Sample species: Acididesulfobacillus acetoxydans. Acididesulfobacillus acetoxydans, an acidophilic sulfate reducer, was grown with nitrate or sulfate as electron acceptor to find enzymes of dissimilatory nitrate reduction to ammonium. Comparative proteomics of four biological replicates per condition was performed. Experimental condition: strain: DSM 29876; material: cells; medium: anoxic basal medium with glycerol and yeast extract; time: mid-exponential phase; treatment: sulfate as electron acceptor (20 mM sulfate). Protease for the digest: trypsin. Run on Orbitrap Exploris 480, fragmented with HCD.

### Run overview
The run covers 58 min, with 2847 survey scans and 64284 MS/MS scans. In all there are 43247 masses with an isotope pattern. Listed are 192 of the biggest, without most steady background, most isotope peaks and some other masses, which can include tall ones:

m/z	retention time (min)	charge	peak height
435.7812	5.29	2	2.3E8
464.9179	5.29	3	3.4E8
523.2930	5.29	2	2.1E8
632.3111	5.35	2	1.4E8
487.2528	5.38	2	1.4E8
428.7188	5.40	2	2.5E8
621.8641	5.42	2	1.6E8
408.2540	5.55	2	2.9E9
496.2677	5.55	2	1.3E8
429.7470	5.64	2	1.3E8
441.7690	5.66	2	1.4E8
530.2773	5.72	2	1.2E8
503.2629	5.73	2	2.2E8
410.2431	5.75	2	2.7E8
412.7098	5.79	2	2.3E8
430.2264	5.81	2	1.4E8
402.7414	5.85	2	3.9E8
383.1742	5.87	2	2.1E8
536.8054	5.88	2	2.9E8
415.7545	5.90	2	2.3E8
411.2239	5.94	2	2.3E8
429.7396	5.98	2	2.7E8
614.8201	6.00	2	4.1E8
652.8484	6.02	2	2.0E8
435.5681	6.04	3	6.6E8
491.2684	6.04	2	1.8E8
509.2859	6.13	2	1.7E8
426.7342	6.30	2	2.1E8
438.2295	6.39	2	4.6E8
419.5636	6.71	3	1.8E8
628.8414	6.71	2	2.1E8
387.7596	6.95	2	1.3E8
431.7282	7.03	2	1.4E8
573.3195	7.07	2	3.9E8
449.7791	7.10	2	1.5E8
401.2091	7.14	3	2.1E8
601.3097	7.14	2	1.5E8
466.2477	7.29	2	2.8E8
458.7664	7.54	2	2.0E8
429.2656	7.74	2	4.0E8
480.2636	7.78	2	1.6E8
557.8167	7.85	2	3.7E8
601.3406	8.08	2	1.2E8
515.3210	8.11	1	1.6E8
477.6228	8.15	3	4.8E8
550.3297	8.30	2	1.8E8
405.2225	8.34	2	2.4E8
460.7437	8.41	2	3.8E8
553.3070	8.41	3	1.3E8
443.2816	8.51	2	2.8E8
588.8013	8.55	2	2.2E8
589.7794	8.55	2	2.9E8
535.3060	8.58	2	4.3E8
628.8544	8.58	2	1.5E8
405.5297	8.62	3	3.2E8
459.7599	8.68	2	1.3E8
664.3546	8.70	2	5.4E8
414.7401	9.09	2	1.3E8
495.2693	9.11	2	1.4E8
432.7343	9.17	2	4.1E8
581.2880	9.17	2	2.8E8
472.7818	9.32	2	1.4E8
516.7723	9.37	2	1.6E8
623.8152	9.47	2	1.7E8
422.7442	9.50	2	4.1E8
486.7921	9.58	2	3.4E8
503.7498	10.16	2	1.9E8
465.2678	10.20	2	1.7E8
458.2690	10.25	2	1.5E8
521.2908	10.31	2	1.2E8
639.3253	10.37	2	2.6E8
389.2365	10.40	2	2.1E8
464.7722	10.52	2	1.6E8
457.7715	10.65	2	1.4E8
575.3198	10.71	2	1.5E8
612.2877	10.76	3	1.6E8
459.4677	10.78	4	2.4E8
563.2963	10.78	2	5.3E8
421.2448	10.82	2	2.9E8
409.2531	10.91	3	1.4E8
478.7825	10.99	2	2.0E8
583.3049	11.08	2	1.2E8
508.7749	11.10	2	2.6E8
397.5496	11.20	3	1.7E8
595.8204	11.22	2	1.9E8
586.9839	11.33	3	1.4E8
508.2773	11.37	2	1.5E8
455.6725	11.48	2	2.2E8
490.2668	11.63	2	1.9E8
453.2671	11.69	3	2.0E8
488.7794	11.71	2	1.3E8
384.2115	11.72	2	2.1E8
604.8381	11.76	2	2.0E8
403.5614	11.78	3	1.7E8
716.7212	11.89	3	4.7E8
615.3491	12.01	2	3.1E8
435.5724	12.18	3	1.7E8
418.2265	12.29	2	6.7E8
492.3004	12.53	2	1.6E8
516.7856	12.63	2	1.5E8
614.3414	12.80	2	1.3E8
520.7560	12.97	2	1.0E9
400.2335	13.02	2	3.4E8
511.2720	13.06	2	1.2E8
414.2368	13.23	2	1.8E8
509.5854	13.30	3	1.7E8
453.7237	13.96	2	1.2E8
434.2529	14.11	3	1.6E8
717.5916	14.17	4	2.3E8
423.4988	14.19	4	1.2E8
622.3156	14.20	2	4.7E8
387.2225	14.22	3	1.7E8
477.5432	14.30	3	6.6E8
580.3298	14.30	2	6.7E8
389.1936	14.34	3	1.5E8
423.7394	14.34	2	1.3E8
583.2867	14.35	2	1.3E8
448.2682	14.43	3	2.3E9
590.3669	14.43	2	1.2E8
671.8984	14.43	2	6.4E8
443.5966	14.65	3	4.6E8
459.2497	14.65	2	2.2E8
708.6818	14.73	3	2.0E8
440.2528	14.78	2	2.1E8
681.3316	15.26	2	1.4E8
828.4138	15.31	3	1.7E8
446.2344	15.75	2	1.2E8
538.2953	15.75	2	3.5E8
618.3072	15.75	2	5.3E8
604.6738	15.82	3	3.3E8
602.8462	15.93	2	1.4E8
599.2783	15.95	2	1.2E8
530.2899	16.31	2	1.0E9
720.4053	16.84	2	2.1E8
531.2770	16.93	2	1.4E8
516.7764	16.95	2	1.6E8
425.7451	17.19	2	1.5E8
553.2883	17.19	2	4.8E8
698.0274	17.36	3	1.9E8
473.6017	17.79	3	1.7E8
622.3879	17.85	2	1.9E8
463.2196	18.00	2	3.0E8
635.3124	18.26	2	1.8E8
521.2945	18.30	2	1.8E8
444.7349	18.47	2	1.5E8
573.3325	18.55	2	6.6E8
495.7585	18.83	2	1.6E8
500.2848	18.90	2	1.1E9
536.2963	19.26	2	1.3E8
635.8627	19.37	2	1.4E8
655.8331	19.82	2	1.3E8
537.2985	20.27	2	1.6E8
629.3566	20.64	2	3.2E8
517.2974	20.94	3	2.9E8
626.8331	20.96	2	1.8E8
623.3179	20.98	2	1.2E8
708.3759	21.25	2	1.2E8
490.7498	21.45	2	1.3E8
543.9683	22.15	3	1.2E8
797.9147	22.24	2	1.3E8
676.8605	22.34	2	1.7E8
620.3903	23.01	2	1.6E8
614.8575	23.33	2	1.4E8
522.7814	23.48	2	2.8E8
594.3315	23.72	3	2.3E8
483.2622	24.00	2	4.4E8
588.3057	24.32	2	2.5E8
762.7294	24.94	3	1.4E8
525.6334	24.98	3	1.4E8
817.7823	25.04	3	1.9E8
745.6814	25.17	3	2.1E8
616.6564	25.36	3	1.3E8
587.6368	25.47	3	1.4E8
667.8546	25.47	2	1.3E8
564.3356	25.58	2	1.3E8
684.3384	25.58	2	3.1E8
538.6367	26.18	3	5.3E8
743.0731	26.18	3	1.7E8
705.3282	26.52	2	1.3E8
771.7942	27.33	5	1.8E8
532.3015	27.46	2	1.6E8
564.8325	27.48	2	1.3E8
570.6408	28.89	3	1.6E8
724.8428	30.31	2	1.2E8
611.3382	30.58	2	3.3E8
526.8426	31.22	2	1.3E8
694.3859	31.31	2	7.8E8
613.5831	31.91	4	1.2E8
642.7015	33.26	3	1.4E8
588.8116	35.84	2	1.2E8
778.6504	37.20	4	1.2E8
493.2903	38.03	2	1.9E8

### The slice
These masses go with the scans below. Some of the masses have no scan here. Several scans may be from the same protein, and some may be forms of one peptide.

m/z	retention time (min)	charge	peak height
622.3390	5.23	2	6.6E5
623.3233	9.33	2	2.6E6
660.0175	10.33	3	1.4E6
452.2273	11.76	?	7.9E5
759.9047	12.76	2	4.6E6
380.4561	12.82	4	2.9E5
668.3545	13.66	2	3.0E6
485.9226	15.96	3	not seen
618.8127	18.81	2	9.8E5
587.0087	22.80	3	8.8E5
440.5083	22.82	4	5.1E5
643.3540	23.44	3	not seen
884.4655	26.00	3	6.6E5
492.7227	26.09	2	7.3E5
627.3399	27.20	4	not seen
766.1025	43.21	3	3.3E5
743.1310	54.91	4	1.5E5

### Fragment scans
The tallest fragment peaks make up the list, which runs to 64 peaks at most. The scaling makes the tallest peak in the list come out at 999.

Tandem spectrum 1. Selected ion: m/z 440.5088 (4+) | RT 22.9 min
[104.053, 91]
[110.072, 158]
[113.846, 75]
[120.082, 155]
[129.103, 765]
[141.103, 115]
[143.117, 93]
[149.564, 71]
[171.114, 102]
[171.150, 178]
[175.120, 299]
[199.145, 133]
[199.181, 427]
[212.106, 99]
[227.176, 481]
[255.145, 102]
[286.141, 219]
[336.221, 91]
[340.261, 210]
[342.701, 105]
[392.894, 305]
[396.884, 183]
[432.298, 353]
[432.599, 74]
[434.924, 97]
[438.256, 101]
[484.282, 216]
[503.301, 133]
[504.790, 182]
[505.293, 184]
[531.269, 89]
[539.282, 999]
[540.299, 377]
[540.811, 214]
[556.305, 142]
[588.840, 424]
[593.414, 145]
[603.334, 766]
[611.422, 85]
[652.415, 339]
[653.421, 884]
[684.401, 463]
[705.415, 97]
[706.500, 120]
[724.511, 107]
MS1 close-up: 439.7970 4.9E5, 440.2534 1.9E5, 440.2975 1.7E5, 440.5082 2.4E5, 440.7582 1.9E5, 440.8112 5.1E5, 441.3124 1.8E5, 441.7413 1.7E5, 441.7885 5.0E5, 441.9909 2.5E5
Putative peptide: VVAVDVPAGGPLPHFRK (90%)
Source protein: Molybdopterin molybdenumtransferase (DEACI_1416, A0A8S0W2W8)
Fragment matches: 129.103 [y1-18], 684.401 [y5], 588.840 [y11^2], 540.299 [y10^2], 392.894 [y11^3], 286.141 [int(AVD)], 484.282 [b5], 505.293 [y9^2 iso1], 504.790 [y9^2], 171.150 [a2], 110.072 [H immonium], 120.082 [F immonium], 199.145 [b2], 342.701 [y5^2], 212.106 [int(GGP)]

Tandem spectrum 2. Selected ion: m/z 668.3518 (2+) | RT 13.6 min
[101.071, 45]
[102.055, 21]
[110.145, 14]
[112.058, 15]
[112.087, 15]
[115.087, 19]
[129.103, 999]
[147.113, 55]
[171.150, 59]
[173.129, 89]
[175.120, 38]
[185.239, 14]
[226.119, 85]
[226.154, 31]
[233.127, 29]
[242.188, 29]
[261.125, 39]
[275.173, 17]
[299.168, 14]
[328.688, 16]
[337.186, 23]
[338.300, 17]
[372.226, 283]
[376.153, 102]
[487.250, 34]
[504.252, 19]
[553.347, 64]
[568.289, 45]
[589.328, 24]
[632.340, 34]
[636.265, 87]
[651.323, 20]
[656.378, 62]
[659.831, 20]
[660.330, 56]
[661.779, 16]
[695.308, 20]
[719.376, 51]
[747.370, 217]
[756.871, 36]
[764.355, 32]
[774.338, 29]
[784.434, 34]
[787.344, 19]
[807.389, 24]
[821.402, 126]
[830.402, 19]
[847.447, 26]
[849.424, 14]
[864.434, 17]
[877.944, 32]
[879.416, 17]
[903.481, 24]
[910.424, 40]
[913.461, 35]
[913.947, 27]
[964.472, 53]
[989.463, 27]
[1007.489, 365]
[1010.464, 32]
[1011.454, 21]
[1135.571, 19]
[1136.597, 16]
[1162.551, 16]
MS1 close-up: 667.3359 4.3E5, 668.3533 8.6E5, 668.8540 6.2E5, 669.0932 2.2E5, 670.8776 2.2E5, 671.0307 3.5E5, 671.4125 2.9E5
Putative peptide: SLKPYPYDPQK (99%)
Source protein: Glutathione-binding protein GsiB (DEACI_3785, A0A8S0X7J9)
Fragment matches: 129.103 [y1-18], 1007.489 [y8], 372.226 [y3], 747.370 [y6], 376.153 [int(PYD)], 173.129 [a2], 636.265 [int(PYPYD)], 147.113 [y1], 964.472 [b8], 568.289 [y9^2], 101.071 [Q immonium], 910.424 [y7], 487.250 [y4], 989.463 [y8-18], 589.328 [b5], 659.831 [parent-17^2], 504.252 [y8^2], 1135.571 [y9], 275.173 [y2]

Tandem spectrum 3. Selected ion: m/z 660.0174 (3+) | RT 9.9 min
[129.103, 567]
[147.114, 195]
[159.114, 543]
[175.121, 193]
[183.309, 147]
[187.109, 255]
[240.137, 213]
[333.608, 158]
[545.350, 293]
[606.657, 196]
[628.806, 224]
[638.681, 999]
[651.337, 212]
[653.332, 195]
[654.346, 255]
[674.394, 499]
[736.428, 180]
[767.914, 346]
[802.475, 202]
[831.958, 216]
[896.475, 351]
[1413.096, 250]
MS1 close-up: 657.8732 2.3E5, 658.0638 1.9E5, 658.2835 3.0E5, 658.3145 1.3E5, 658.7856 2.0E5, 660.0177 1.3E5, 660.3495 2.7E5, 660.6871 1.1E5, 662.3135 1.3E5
Putative peptide: SVEKGKM(ox)EAAEKEAVLSR (90%)
Source protein: 3-hydroxybutyryl-CoA dehydrogenase (DEACI_1117, A0A8S0WMD1)
Fragment matches: 159.114 [a2], 674.394 [y6], 896.475 [y16^2], 767.914 [y14^2], 545.350 [y5], 187.109 [b2], 654.346 [parent-17^3], 831.958 [y15^2], 802.475 [y7], 175.121 [y1]

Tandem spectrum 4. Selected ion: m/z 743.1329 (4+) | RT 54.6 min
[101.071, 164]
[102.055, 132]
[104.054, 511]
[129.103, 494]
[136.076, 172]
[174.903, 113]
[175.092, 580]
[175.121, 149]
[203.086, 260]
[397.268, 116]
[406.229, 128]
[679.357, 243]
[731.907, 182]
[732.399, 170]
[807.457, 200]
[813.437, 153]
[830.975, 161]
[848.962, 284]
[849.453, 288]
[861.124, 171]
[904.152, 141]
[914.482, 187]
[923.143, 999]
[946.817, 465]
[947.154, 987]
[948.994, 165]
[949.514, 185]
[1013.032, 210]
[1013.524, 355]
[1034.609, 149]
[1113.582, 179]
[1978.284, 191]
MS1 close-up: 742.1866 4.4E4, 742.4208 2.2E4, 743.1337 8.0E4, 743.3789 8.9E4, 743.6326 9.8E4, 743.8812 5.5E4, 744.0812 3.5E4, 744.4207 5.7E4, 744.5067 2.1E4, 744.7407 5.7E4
Putative peptide: MAGEDEIAKQAEAYAEDIVKKAQAYAR (90%)
Source protein: Archaeal/vacuolar-type H+-ATPase subunit H (DEACI_0853, A0A8S0W506)
Fragment matches: 923.143 [y25^3], 947.154 [y26^3 iso1], 175.092 [a2], 104.054 [M immonium], 946.817 [y26^3], 848.962 [y15^2], 203.086 [b2], 679.357 [y6], 1013.032 [y18^2], 807.457 [y7], 731.907 [y13^2], 136.076 [Y immonium], 861.124 [y23^3], 948.994 [y17^2], 101.071 [Q immonium], 813.437 [y14^2], 175.121 [y1], 1034.609 [y9], 904.152 [y24^3], 102.055 [E immonium]

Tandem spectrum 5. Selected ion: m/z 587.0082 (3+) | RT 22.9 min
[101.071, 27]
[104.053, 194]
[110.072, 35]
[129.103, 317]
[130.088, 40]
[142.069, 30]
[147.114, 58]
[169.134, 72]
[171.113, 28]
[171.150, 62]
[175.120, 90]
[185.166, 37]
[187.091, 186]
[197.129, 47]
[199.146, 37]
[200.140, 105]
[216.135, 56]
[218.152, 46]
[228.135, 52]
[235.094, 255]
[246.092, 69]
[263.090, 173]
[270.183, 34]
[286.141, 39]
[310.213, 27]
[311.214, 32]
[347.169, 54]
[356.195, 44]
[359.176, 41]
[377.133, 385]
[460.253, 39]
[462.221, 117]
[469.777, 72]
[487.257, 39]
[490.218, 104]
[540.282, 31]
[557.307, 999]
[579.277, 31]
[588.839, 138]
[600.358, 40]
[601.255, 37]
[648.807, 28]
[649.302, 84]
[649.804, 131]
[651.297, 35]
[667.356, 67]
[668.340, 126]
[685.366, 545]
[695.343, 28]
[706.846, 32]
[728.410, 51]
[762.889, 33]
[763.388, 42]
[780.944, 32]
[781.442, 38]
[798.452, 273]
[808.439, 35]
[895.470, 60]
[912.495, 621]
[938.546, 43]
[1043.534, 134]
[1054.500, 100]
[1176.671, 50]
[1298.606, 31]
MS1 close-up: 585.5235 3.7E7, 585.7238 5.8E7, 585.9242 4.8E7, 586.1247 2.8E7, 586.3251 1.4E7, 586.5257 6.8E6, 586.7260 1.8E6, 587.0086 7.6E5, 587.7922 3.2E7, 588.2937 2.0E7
Putative peptide: VVAVDVPAGGPLPHFRK (90%)
Source protein: Molybdopterin molybdenumtransferase (DEACI_1416, A0A8S0W2W8)
Fragment matches: 129.103 [y1-18], 798.452 [b16-17^2], 588.839 [y11^2], 171.150 [a2], 147.114 [y1], 1176.671 [y11], 130.088 [y1-17], 781.442 [y15^2 iso1], 199.146 [b2], 110.072 [H immonium], 270.183 [b3], 780.944 [y15^2]

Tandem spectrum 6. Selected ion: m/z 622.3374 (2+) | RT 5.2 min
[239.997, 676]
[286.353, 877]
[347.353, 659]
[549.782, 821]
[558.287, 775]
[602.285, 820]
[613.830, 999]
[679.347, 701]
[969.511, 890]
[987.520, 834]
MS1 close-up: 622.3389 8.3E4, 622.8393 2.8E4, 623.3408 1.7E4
Putative peptide: KQEKKPDNEK (90%)
Source protein: Archaeal/vacuolar-type H+-ATPase subunit H (DEACI_0853, A0A8S0W506)
Fragment matches: 613.830 [parent-17^2], 969.511 [y8-18], 987.520 [y8], 549.782 [y9-17^2], 602.285 [y5], 558.287 [y9^2]

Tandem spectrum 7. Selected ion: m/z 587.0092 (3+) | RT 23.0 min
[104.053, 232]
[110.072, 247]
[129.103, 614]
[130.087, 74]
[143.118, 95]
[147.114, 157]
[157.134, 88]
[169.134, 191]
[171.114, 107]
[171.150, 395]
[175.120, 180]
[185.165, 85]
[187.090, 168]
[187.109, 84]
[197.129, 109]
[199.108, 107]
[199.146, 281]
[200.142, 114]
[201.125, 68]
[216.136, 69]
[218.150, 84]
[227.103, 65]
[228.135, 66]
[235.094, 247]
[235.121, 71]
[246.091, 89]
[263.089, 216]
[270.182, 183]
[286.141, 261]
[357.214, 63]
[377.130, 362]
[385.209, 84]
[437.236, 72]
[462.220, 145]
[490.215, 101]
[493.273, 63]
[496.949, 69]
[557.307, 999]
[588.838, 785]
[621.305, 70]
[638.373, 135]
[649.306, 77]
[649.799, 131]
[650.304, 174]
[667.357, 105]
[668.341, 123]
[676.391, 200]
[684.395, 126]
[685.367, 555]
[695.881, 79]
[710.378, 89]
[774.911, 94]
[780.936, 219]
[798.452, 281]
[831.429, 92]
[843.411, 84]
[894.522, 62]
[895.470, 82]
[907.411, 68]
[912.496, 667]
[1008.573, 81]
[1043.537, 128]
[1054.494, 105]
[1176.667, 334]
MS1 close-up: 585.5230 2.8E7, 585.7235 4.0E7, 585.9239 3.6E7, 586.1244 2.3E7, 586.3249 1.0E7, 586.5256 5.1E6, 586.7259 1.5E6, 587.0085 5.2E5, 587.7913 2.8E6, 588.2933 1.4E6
The same neutral mass as scan 1, at another charge and at about the same time. Shared peaks include scan 1's b2, y5 and y11^2.
Putative peptide: VVAVDVPAGGPLPHFRK (99%)
Source protein: Molybdopterin molybdenumtransferase (DEACI_1416, A0A8S0W2W8)
Fragment matches: 588.838 [y11^2], 129.103 [y1-18], 171.150 [a2], 1176.667 [y11], 798.452 [b16-17^2], 199.146 [b2], 286.141 [int(AVD)], 110.072 [H immonium], 780.936 [y15^2], 270.182 [b3], 147.114 [y1], 638.373 [y12^2], 684.395 [y5], 667.357 [y5-17], 385.209 [int(VAVD)], 1008.573 [y9], 695.881 [y13^2], 130.087 [y1-17], 894.522 [y7]

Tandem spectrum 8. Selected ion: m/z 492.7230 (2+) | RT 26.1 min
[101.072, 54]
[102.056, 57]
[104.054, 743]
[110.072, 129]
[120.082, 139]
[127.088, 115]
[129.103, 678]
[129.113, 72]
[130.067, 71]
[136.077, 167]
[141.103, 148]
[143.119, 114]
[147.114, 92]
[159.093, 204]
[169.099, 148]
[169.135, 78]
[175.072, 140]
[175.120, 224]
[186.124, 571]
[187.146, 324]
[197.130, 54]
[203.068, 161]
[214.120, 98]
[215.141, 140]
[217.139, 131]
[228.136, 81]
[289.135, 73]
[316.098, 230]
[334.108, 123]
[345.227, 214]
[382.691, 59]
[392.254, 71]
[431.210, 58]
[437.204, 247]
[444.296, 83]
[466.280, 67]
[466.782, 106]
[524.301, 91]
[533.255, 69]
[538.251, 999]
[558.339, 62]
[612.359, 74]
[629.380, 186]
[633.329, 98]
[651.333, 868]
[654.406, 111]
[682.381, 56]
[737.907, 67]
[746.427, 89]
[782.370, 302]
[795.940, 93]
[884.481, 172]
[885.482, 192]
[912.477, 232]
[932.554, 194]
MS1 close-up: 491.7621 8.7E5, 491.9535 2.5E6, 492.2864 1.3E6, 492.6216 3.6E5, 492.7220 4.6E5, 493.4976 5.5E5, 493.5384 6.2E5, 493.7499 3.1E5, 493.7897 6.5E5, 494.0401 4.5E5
Putative peptide: DSMLTMMR (99%)
Source protein: Glutathione-binding protein GsiB (DEACI_3785, A0A8S0X7J9)
Fragment matches: 538.251 [y4], 651.333 [y5], 104.054 [M immonium], 187.146 [int(LT-28)], 782.370 [y6], 437.204 [y3], 316.098 [b3-18], 175.120 [y1], 203.068 [b2], 215.141 [int(LT)], 175.072 [a2], 334.108 [b3], 633.329 [y5-18], 289.135 [y2-17], 129.113 [R immonium], 382.691 [y6-18^2], 197.130 [int(LT-18)]

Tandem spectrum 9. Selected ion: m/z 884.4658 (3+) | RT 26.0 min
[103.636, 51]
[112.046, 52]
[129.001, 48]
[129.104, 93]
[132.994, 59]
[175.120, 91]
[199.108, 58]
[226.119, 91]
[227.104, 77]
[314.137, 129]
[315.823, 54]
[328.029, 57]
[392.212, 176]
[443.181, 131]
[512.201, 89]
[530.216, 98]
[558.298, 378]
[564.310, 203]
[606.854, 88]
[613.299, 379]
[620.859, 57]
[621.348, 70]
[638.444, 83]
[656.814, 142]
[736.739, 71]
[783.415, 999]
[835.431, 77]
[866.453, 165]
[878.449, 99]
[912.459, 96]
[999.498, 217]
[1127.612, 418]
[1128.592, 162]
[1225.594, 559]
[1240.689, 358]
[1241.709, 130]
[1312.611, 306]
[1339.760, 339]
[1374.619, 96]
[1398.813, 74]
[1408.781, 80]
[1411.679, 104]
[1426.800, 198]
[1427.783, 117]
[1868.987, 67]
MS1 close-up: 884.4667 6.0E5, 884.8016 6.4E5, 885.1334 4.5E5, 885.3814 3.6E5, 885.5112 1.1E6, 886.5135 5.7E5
Putative peptide: VRVGILSTGDEIVSPESEPQPAQSR (90%)
Source protein: Molybdopterin molybdenumtransferase (DEACI_1416, A0A8S0W2W8)
Fragment matches: 783.415 [y7], 1225.594 [y11], 1127.612 [b11], 613.299 [y11^2], 558.298 [y5], 1240.689 [b12], 1339.760 [b13], 1312.611 [y12], 999.498 [y9], 564.310 [b11^2], 1426.800 [b14], 392.212 [y7^2], 656.814 [y12^2], 443.181 [int(PESE)], 314.137 [int(SPE)], 1411.679 [y13], 878.449 [parent-18^3], 912.459 [y8], 226.119 [int(PQ)], 175.120 [y1], 638.444 [b6], 1408.781 [b14-18], 227.104 [int(PE)], 1868.987 [b18], 199.108 [int(PE-28)], 620.859 [b12^2]

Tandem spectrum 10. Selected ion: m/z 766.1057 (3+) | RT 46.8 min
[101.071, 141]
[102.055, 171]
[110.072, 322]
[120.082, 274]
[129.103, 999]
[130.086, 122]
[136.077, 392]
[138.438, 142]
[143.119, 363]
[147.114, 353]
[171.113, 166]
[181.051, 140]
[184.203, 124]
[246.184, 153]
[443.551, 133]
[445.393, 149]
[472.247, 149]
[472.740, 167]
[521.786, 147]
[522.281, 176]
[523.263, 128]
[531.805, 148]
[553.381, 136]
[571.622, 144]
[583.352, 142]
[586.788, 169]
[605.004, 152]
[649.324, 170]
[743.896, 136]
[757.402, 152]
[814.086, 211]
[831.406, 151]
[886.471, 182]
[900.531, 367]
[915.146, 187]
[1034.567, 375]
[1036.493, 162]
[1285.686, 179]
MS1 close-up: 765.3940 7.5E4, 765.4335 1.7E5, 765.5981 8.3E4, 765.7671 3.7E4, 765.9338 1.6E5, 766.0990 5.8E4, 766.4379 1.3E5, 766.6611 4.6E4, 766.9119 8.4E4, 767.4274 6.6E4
Putative peptide: none found

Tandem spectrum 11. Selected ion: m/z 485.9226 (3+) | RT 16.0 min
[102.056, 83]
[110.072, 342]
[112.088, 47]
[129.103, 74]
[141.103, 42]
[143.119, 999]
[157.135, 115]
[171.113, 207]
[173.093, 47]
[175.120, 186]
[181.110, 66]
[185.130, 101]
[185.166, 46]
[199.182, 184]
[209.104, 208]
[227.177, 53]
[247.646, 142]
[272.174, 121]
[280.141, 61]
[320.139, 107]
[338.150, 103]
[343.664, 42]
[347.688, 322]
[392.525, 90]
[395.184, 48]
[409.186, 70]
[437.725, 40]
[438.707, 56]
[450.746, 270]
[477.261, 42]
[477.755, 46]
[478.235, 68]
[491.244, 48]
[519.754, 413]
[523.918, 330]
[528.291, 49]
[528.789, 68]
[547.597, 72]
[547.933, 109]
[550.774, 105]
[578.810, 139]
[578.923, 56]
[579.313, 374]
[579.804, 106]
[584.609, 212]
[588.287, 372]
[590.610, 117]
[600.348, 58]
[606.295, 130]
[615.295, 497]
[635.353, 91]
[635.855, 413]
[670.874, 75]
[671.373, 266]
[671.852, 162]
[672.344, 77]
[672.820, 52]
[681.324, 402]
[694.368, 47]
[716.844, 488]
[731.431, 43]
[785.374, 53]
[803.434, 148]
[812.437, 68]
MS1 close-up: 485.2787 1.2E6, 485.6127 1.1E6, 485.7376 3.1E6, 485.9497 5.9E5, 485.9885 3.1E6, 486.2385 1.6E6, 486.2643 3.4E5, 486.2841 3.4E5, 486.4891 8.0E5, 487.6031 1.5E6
Putative peptide: unknown

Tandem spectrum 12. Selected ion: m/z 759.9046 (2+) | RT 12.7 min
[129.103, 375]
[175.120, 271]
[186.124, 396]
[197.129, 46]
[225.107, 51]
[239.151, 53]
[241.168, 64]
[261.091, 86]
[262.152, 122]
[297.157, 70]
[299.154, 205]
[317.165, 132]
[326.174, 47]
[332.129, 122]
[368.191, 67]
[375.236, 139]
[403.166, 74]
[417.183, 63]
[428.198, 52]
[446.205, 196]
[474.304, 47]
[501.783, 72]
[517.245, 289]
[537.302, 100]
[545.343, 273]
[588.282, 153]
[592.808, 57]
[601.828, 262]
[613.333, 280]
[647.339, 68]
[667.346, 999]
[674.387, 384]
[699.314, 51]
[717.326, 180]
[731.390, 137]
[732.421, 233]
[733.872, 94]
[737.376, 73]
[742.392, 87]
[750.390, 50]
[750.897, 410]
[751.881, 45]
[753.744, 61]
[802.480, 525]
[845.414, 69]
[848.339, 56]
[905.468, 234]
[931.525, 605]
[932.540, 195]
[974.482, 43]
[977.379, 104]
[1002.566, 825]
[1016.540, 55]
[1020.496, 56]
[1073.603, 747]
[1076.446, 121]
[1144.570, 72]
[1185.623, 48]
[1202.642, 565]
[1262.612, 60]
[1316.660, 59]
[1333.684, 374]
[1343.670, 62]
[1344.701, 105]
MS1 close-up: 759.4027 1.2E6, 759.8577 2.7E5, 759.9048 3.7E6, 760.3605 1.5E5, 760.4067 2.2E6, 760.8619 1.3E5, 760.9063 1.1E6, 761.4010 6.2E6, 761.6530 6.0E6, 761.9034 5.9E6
Compared with scan 3, this peptide measures about 459.24 Da lighter. The peaks in common include scan 3's y1, y5, y6 and y7.
Putative peptide: GKMEAAEKEAVLSR (99%)
Source protein: 3-hydroxybutyryl-CoA dehydrogenase (DEACI_1117, A0A8S0WMD1)
Fragment matches: 667.346 [y12^2], 1002.566 [y9], 1073.603 [y10], 931.525 [y8], 1202.642 [y11], 802.480 [y7], 750.897 [parent-18^2], 186.124 [b2], 674.387 [y6], 1333.684 [y12], 517.245 [b5], 545.343 [y5], 175.120 [y1], 601.828 [y11^2], 299.154 [b3-18], 446.205 [b4], 717.326 [b7], 588.282 [b6], 375.236 [y3], 731.390 [y13^2], 317.165 [b3], 262.152 [y2], 332.129 [int(MEA)], 537.302 [y10^2], 261.091 [int(ME)], 403.166 [int(MEAA)], 501.783 [y9^2], 1144.570 [b11], 845.414 [b8], 1316.660 [y12-17], 428.198 [b4-18], 699.314 [b7-18], 1185.623 [y11-17], 474.304 [y4]

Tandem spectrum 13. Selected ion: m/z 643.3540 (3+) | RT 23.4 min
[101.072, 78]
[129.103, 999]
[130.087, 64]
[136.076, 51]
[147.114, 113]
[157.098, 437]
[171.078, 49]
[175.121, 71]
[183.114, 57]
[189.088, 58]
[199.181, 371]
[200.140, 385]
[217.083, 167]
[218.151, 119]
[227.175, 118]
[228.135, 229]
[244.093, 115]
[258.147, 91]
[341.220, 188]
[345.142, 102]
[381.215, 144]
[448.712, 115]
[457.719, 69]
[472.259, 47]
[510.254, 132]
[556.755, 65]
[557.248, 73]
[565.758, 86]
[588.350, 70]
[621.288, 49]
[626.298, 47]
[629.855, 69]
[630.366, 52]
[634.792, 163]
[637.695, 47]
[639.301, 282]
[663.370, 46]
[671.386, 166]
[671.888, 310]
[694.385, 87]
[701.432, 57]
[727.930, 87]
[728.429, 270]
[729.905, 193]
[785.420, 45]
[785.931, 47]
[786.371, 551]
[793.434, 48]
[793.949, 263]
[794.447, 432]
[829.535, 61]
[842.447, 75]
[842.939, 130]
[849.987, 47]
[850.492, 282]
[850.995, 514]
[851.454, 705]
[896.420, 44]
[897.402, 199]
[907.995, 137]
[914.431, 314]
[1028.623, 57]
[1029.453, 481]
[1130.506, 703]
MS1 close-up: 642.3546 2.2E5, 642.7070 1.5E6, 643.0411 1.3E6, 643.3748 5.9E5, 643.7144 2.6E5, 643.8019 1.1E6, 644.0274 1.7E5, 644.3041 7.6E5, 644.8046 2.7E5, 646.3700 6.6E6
Putative peptide: IINEAETEAQKIVERGK (99%)
Source protein: Archaeal/vacuolar-type H+-ATPase subunit H (DEACI_0853, A0A8S0W506)
Fragment matches: 129.103 [y1-18], 851.454 [y15^2], 199.181 [a2], 729.905 [y13^2], 341.220 [b3], 907.995 [y16^2], 842.939 [y15-17^2], 227.175 [b2], 147.114 [y1], 694.385 [y12^2], 101.072 [Q immonium], 842.447 [y15-18^2], 588.350 [y5], 629.855 [y11^2], 130.087 [y1-17], 829.535 [y7], 1028.623 [y9], 701.432 [y6], 472.259 [y4-17], 785.420 [y14-18^2]
Probable second peptide in the scan: GVTDQFEEYAK (2+), giving 157.098 [b2], 218.151 [y2], 258.147 [b3], 381.215 [y3], 639.301 [y5], 786.371 [y6], 914.431 [y7], 1029.453 [y8], 1130.506 [y9]

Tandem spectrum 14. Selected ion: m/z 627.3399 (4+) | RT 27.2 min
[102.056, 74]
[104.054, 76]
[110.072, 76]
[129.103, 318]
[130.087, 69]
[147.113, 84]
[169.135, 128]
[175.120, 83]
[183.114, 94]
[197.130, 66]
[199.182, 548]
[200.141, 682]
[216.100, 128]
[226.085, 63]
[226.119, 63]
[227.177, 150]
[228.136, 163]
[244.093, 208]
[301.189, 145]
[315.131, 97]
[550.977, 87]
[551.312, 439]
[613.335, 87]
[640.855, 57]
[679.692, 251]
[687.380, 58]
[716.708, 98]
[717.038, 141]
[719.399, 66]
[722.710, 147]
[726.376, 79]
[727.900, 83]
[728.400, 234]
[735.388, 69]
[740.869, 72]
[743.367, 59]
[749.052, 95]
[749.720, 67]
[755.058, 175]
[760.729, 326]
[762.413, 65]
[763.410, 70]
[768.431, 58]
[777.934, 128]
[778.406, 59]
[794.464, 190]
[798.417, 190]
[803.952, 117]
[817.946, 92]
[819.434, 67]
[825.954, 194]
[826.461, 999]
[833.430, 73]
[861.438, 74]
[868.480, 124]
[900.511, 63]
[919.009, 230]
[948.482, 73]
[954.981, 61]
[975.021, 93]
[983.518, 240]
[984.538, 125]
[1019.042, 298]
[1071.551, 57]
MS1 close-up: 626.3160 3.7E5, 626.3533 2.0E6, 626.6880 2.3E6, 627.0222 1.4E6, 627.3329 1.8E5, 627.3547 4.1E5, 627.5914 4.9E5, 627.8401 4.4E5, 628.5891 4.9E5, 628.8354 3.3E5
Against scan 13, the neutral mass is about 578.29 Da heavier. Recurring here: that scan's b2 and y1. Moved by the same mass, divided by the ion's charge: scan 13's y11^2 to 919.009 (y16^2 here), y12^2 to 983.518 (y17^2 here), y13^2 to 1019.042 (y18^2 here).
Putative peptide: IINEAETEAQKIVERGKSYAEK (90%)
Source protein: Archaeal/vacuolar-type H+-ATPase subunit H (DEACI_0853, A0A8S0W506)
Fragment matches: 199.182 [a2], 760.729 [y20^3], 129.103 [y1-18], 1019.042 [y18^2], 679.692 [y18^3], 983.518 [y17^2], 919.009 [y16^2], 798.417 [y21^3], 227.177 [b2], 722.710 [y19^3], 868.480 [y15^2], 803.952 [y14^2], 315.131 [int(NEA)], 975.021 [y17-17^2], 147.113 [y1], 102.056 [E immonium], 130.087 [y1-17], 768.431 [y13^2], 1071.551 [b19-18^2]

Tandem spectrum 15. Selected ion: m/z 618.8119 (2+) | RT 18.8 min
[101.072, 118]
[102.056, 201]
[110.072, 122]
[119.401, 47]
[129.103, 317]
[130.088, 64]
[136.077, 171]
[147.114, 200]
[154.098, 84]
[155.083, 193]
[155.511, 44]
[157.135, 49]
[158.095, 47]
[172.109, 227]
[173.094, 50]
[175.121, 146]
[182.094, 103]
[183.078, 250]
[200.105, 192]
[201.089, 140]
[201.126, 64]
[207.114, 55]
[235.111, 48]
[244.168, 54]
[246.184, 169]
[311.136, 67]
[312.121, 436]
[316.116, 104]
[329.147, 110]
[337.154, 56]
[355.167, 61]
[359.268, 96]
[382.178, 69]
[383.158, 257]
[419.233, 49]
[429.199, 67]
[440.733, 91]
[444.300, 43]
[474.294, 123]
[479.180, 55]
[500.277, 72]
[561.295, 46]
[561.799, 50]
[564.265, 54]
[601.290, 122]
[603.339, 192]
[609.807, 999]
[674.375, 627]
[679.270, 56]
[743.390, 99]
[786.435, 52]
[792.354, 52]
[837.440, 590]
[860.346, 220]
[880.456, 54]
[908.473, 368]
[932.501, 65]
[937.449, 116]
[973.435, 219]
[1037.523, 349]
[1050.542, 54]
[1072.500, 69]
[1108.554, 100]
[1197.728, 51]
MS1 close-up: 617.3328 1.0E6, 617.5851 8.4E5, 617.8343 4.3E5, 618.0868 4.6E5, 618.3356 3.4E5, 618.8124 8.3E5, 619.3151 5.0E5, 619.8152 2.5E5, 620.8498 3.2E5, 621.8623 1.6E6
Putative peptide: QAEAYAEDIVK (99%)
Source protein: Archaeal/vacuolar-type H+-ATPase subunit H (DEACI_0853, A0A8S0W506)
Fragment matches: 609.807 [parent-18^2], 674.375 [y6], 837.440 [y7], 312.121 [b3-17], 908.473 [y8], 1037.523 [y9], 129.103 [y1-18], 383.158 [b4-17], 183.078 [b2-17], 172.109 [a2], 860.346 [b8-18], 973.435 [b9-18], 102.056 [E immonium], 147.114 [y1], 603.339 [y5], 200.105 [b2], 136.077 [Y immonium], 246.184 [y2], 201.089 [int(AE)], 474.294 [y4], 101.072 [a1], 329.147 [b3], 316.116 [int(AED)], 182.094 [b2-18], 1108.554 [y10], 359.268 [y3], 1072.500 [b10-18], 382.178 [b4-18], 429.199 [int(AEDI)], 311.136 [b3-18], 130.088 [y1-17], 479.180 [int(YAED)], 207.114 [int(AY-28)], 173.094 [int(AE-28)], 235.111 [int(AY)]

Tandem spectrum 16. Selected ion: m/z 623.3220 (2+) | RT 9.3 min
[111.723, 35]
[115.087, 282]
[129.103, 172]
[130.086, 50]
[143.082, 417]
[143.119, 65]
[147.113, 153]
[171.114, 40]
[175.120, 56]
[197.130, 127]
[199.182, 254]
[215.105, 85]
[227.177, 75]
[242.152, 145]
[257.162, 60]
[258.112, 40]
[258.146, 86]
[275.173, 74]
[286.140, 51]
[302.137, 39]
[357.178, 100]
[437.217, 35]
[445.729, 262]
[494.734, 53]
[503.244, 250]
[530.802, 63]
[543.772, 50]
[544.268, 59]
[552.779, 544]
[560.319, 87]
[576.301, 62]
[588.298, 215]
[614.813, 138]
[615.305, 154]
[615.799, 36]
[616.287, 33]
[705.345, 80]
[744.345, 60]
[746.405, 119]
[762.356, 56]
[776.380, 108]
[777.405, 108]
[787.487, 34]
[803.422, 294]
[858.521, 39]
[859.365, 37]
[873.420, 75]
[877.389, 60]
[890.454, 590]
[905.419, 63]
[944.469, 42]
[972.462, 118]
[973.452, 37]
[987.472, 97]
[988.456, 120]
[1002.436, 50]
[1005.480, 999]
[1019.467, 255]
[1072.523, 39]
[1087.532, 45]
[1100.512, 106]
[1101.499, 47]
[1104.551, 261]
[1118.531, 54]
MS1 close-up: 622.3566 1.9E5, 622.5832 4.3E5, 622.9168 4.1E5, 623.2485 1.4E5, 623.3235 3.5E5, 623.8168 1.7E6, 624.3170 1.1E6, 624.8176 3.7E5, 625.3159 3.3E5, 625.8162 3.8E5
Putative peptide: IINEAETEAQK (99%)
Source protein: Archaeal/vacuolar-type H+-ATPase subunit H (DEACI_0853, A0A8S0W506)
Fragment matches: 1019.467 [y9], 199.182 [a2], 129.103 [y1-18], 147.113 [y1], 614.813 [parent-17^2], 776.380 [y7], 258.146 [y2-17], 705.345 [y6], 227.177 [b2], 275.173 [y2], 905.419 [y8], 576.301 [y5], 257.162 [y2-18], 1002.436 [y9-17], 130.086 [y1-17]
Probable second peptide in the scan: AAVDSGWREQK (2+), giving 143.082 [b2], 242.152 [b3], 357.178 [b4], 560.319 [y4], 803.422 [y6], 890.454 [y7], 972.462 [b9], 1005.480 [y8], 1100.512 [b10], 1104.551 [y9]

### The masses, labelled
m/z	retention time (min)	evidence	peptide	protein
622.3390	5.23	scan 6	KQEKKPDNEK	Archaeal/vacuolar-type H+-ATPase subunit H (A0A8S0W506)
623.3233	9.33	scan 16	IINEAETEAQK	Archaeal/vacuolar-type H+-ATPase subunit H (A0A8S0W506)
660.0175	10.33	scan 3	SVEKGKM(ox)EAAEKEAVLSR	3-hydroxybutyryl-CoA dehydrogenase (A0A8S0WMD1)
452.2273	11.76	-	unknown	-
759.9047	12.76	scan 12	GKMEAAEKEAVLSR	3-hydroxybutyryl-CoA dehydrogenase (A0A8S0WMD1)
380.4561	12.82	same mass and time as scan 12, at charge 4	GKMEAAEKEAVLSR	3-hydroxybutyryl-CoA dehydrogenase (A0A8S0WMD1)
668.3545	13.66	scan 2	SLKPYPYDPQK	Glutathione-binding protein GsiB (A0A8S0X7J9)
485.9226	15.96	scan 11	unknown	-
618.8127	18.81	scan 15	QAEAYAEDIVK	Archaeal/vacuolar-type H+-ATPase subunit H (A0A8S0W506)
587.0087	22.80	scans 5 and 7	VVAVDVPAGGPLPHFRK	Molybdopterin molybdenumtransferase (A0A8S0W2W8)
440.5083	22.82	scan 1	VVAVDVPAGGPLPHFRK	Molybdopterin molybdenumtransferase (A0A8S0W2W8)
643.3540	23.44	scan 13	IINEAETEAQKIVERGK	Archaeal/vacuolar-type H+-ATPase subunit H (A0A8S0W506)
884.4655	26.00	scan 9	VRVGILSTGDEIVSPESEPQPAQSR	Molybdopterin molybdenumtransferase (A0A8S0W2W8)
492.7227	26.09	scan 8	DSMLTMMR	Glutathione-binding protein GsiB (A0A8S0X7J9)
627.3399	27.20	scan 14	IINEAETEAQKIVERGKSYAEK	Archaeal/vacuolar-type H+-ATPase subunit H (A0A8S0W506)
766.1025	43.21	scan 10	unknown	-
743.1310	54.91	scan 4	MAGEDEIAKQAEAYAEDIVKKAQAYAR	Archaeal/vacuolar-type H+-ATPase subunit H (A0A8S0W506)

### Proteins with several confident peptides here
- Scans 1, 5, 7 and 9: 2 peptides of Molybdopterin molybdenumtransferase (DEACI_1416, A0A8S0W2W8). These scans cover residues 43-59 and 188-212 of its 414 residues.
- Scans 2 and 8: 2 peptides of Glutathione-binding protein GsiB (DEACI_3785, A0A8S0X7J9). These scans cover residues 434-444 and 600-607 of its 613 residues.
- Scans 3 and 12: 2 peptides of 3-hydroxybutyryl-CoA dehydrogenase (DEACI_1117, A0A8S0WMD1). These scans cover residues 51-68 of its 279 residues.
- Scans 4, 6, 13, 14, 15 and 16: 6 peptides of Archaeal/vacuolar-type H+-ATPase subunit H (DEACI_0853, A0A8S0W506). These scans cover residues 65-113 and 160-169 of its 179 residues.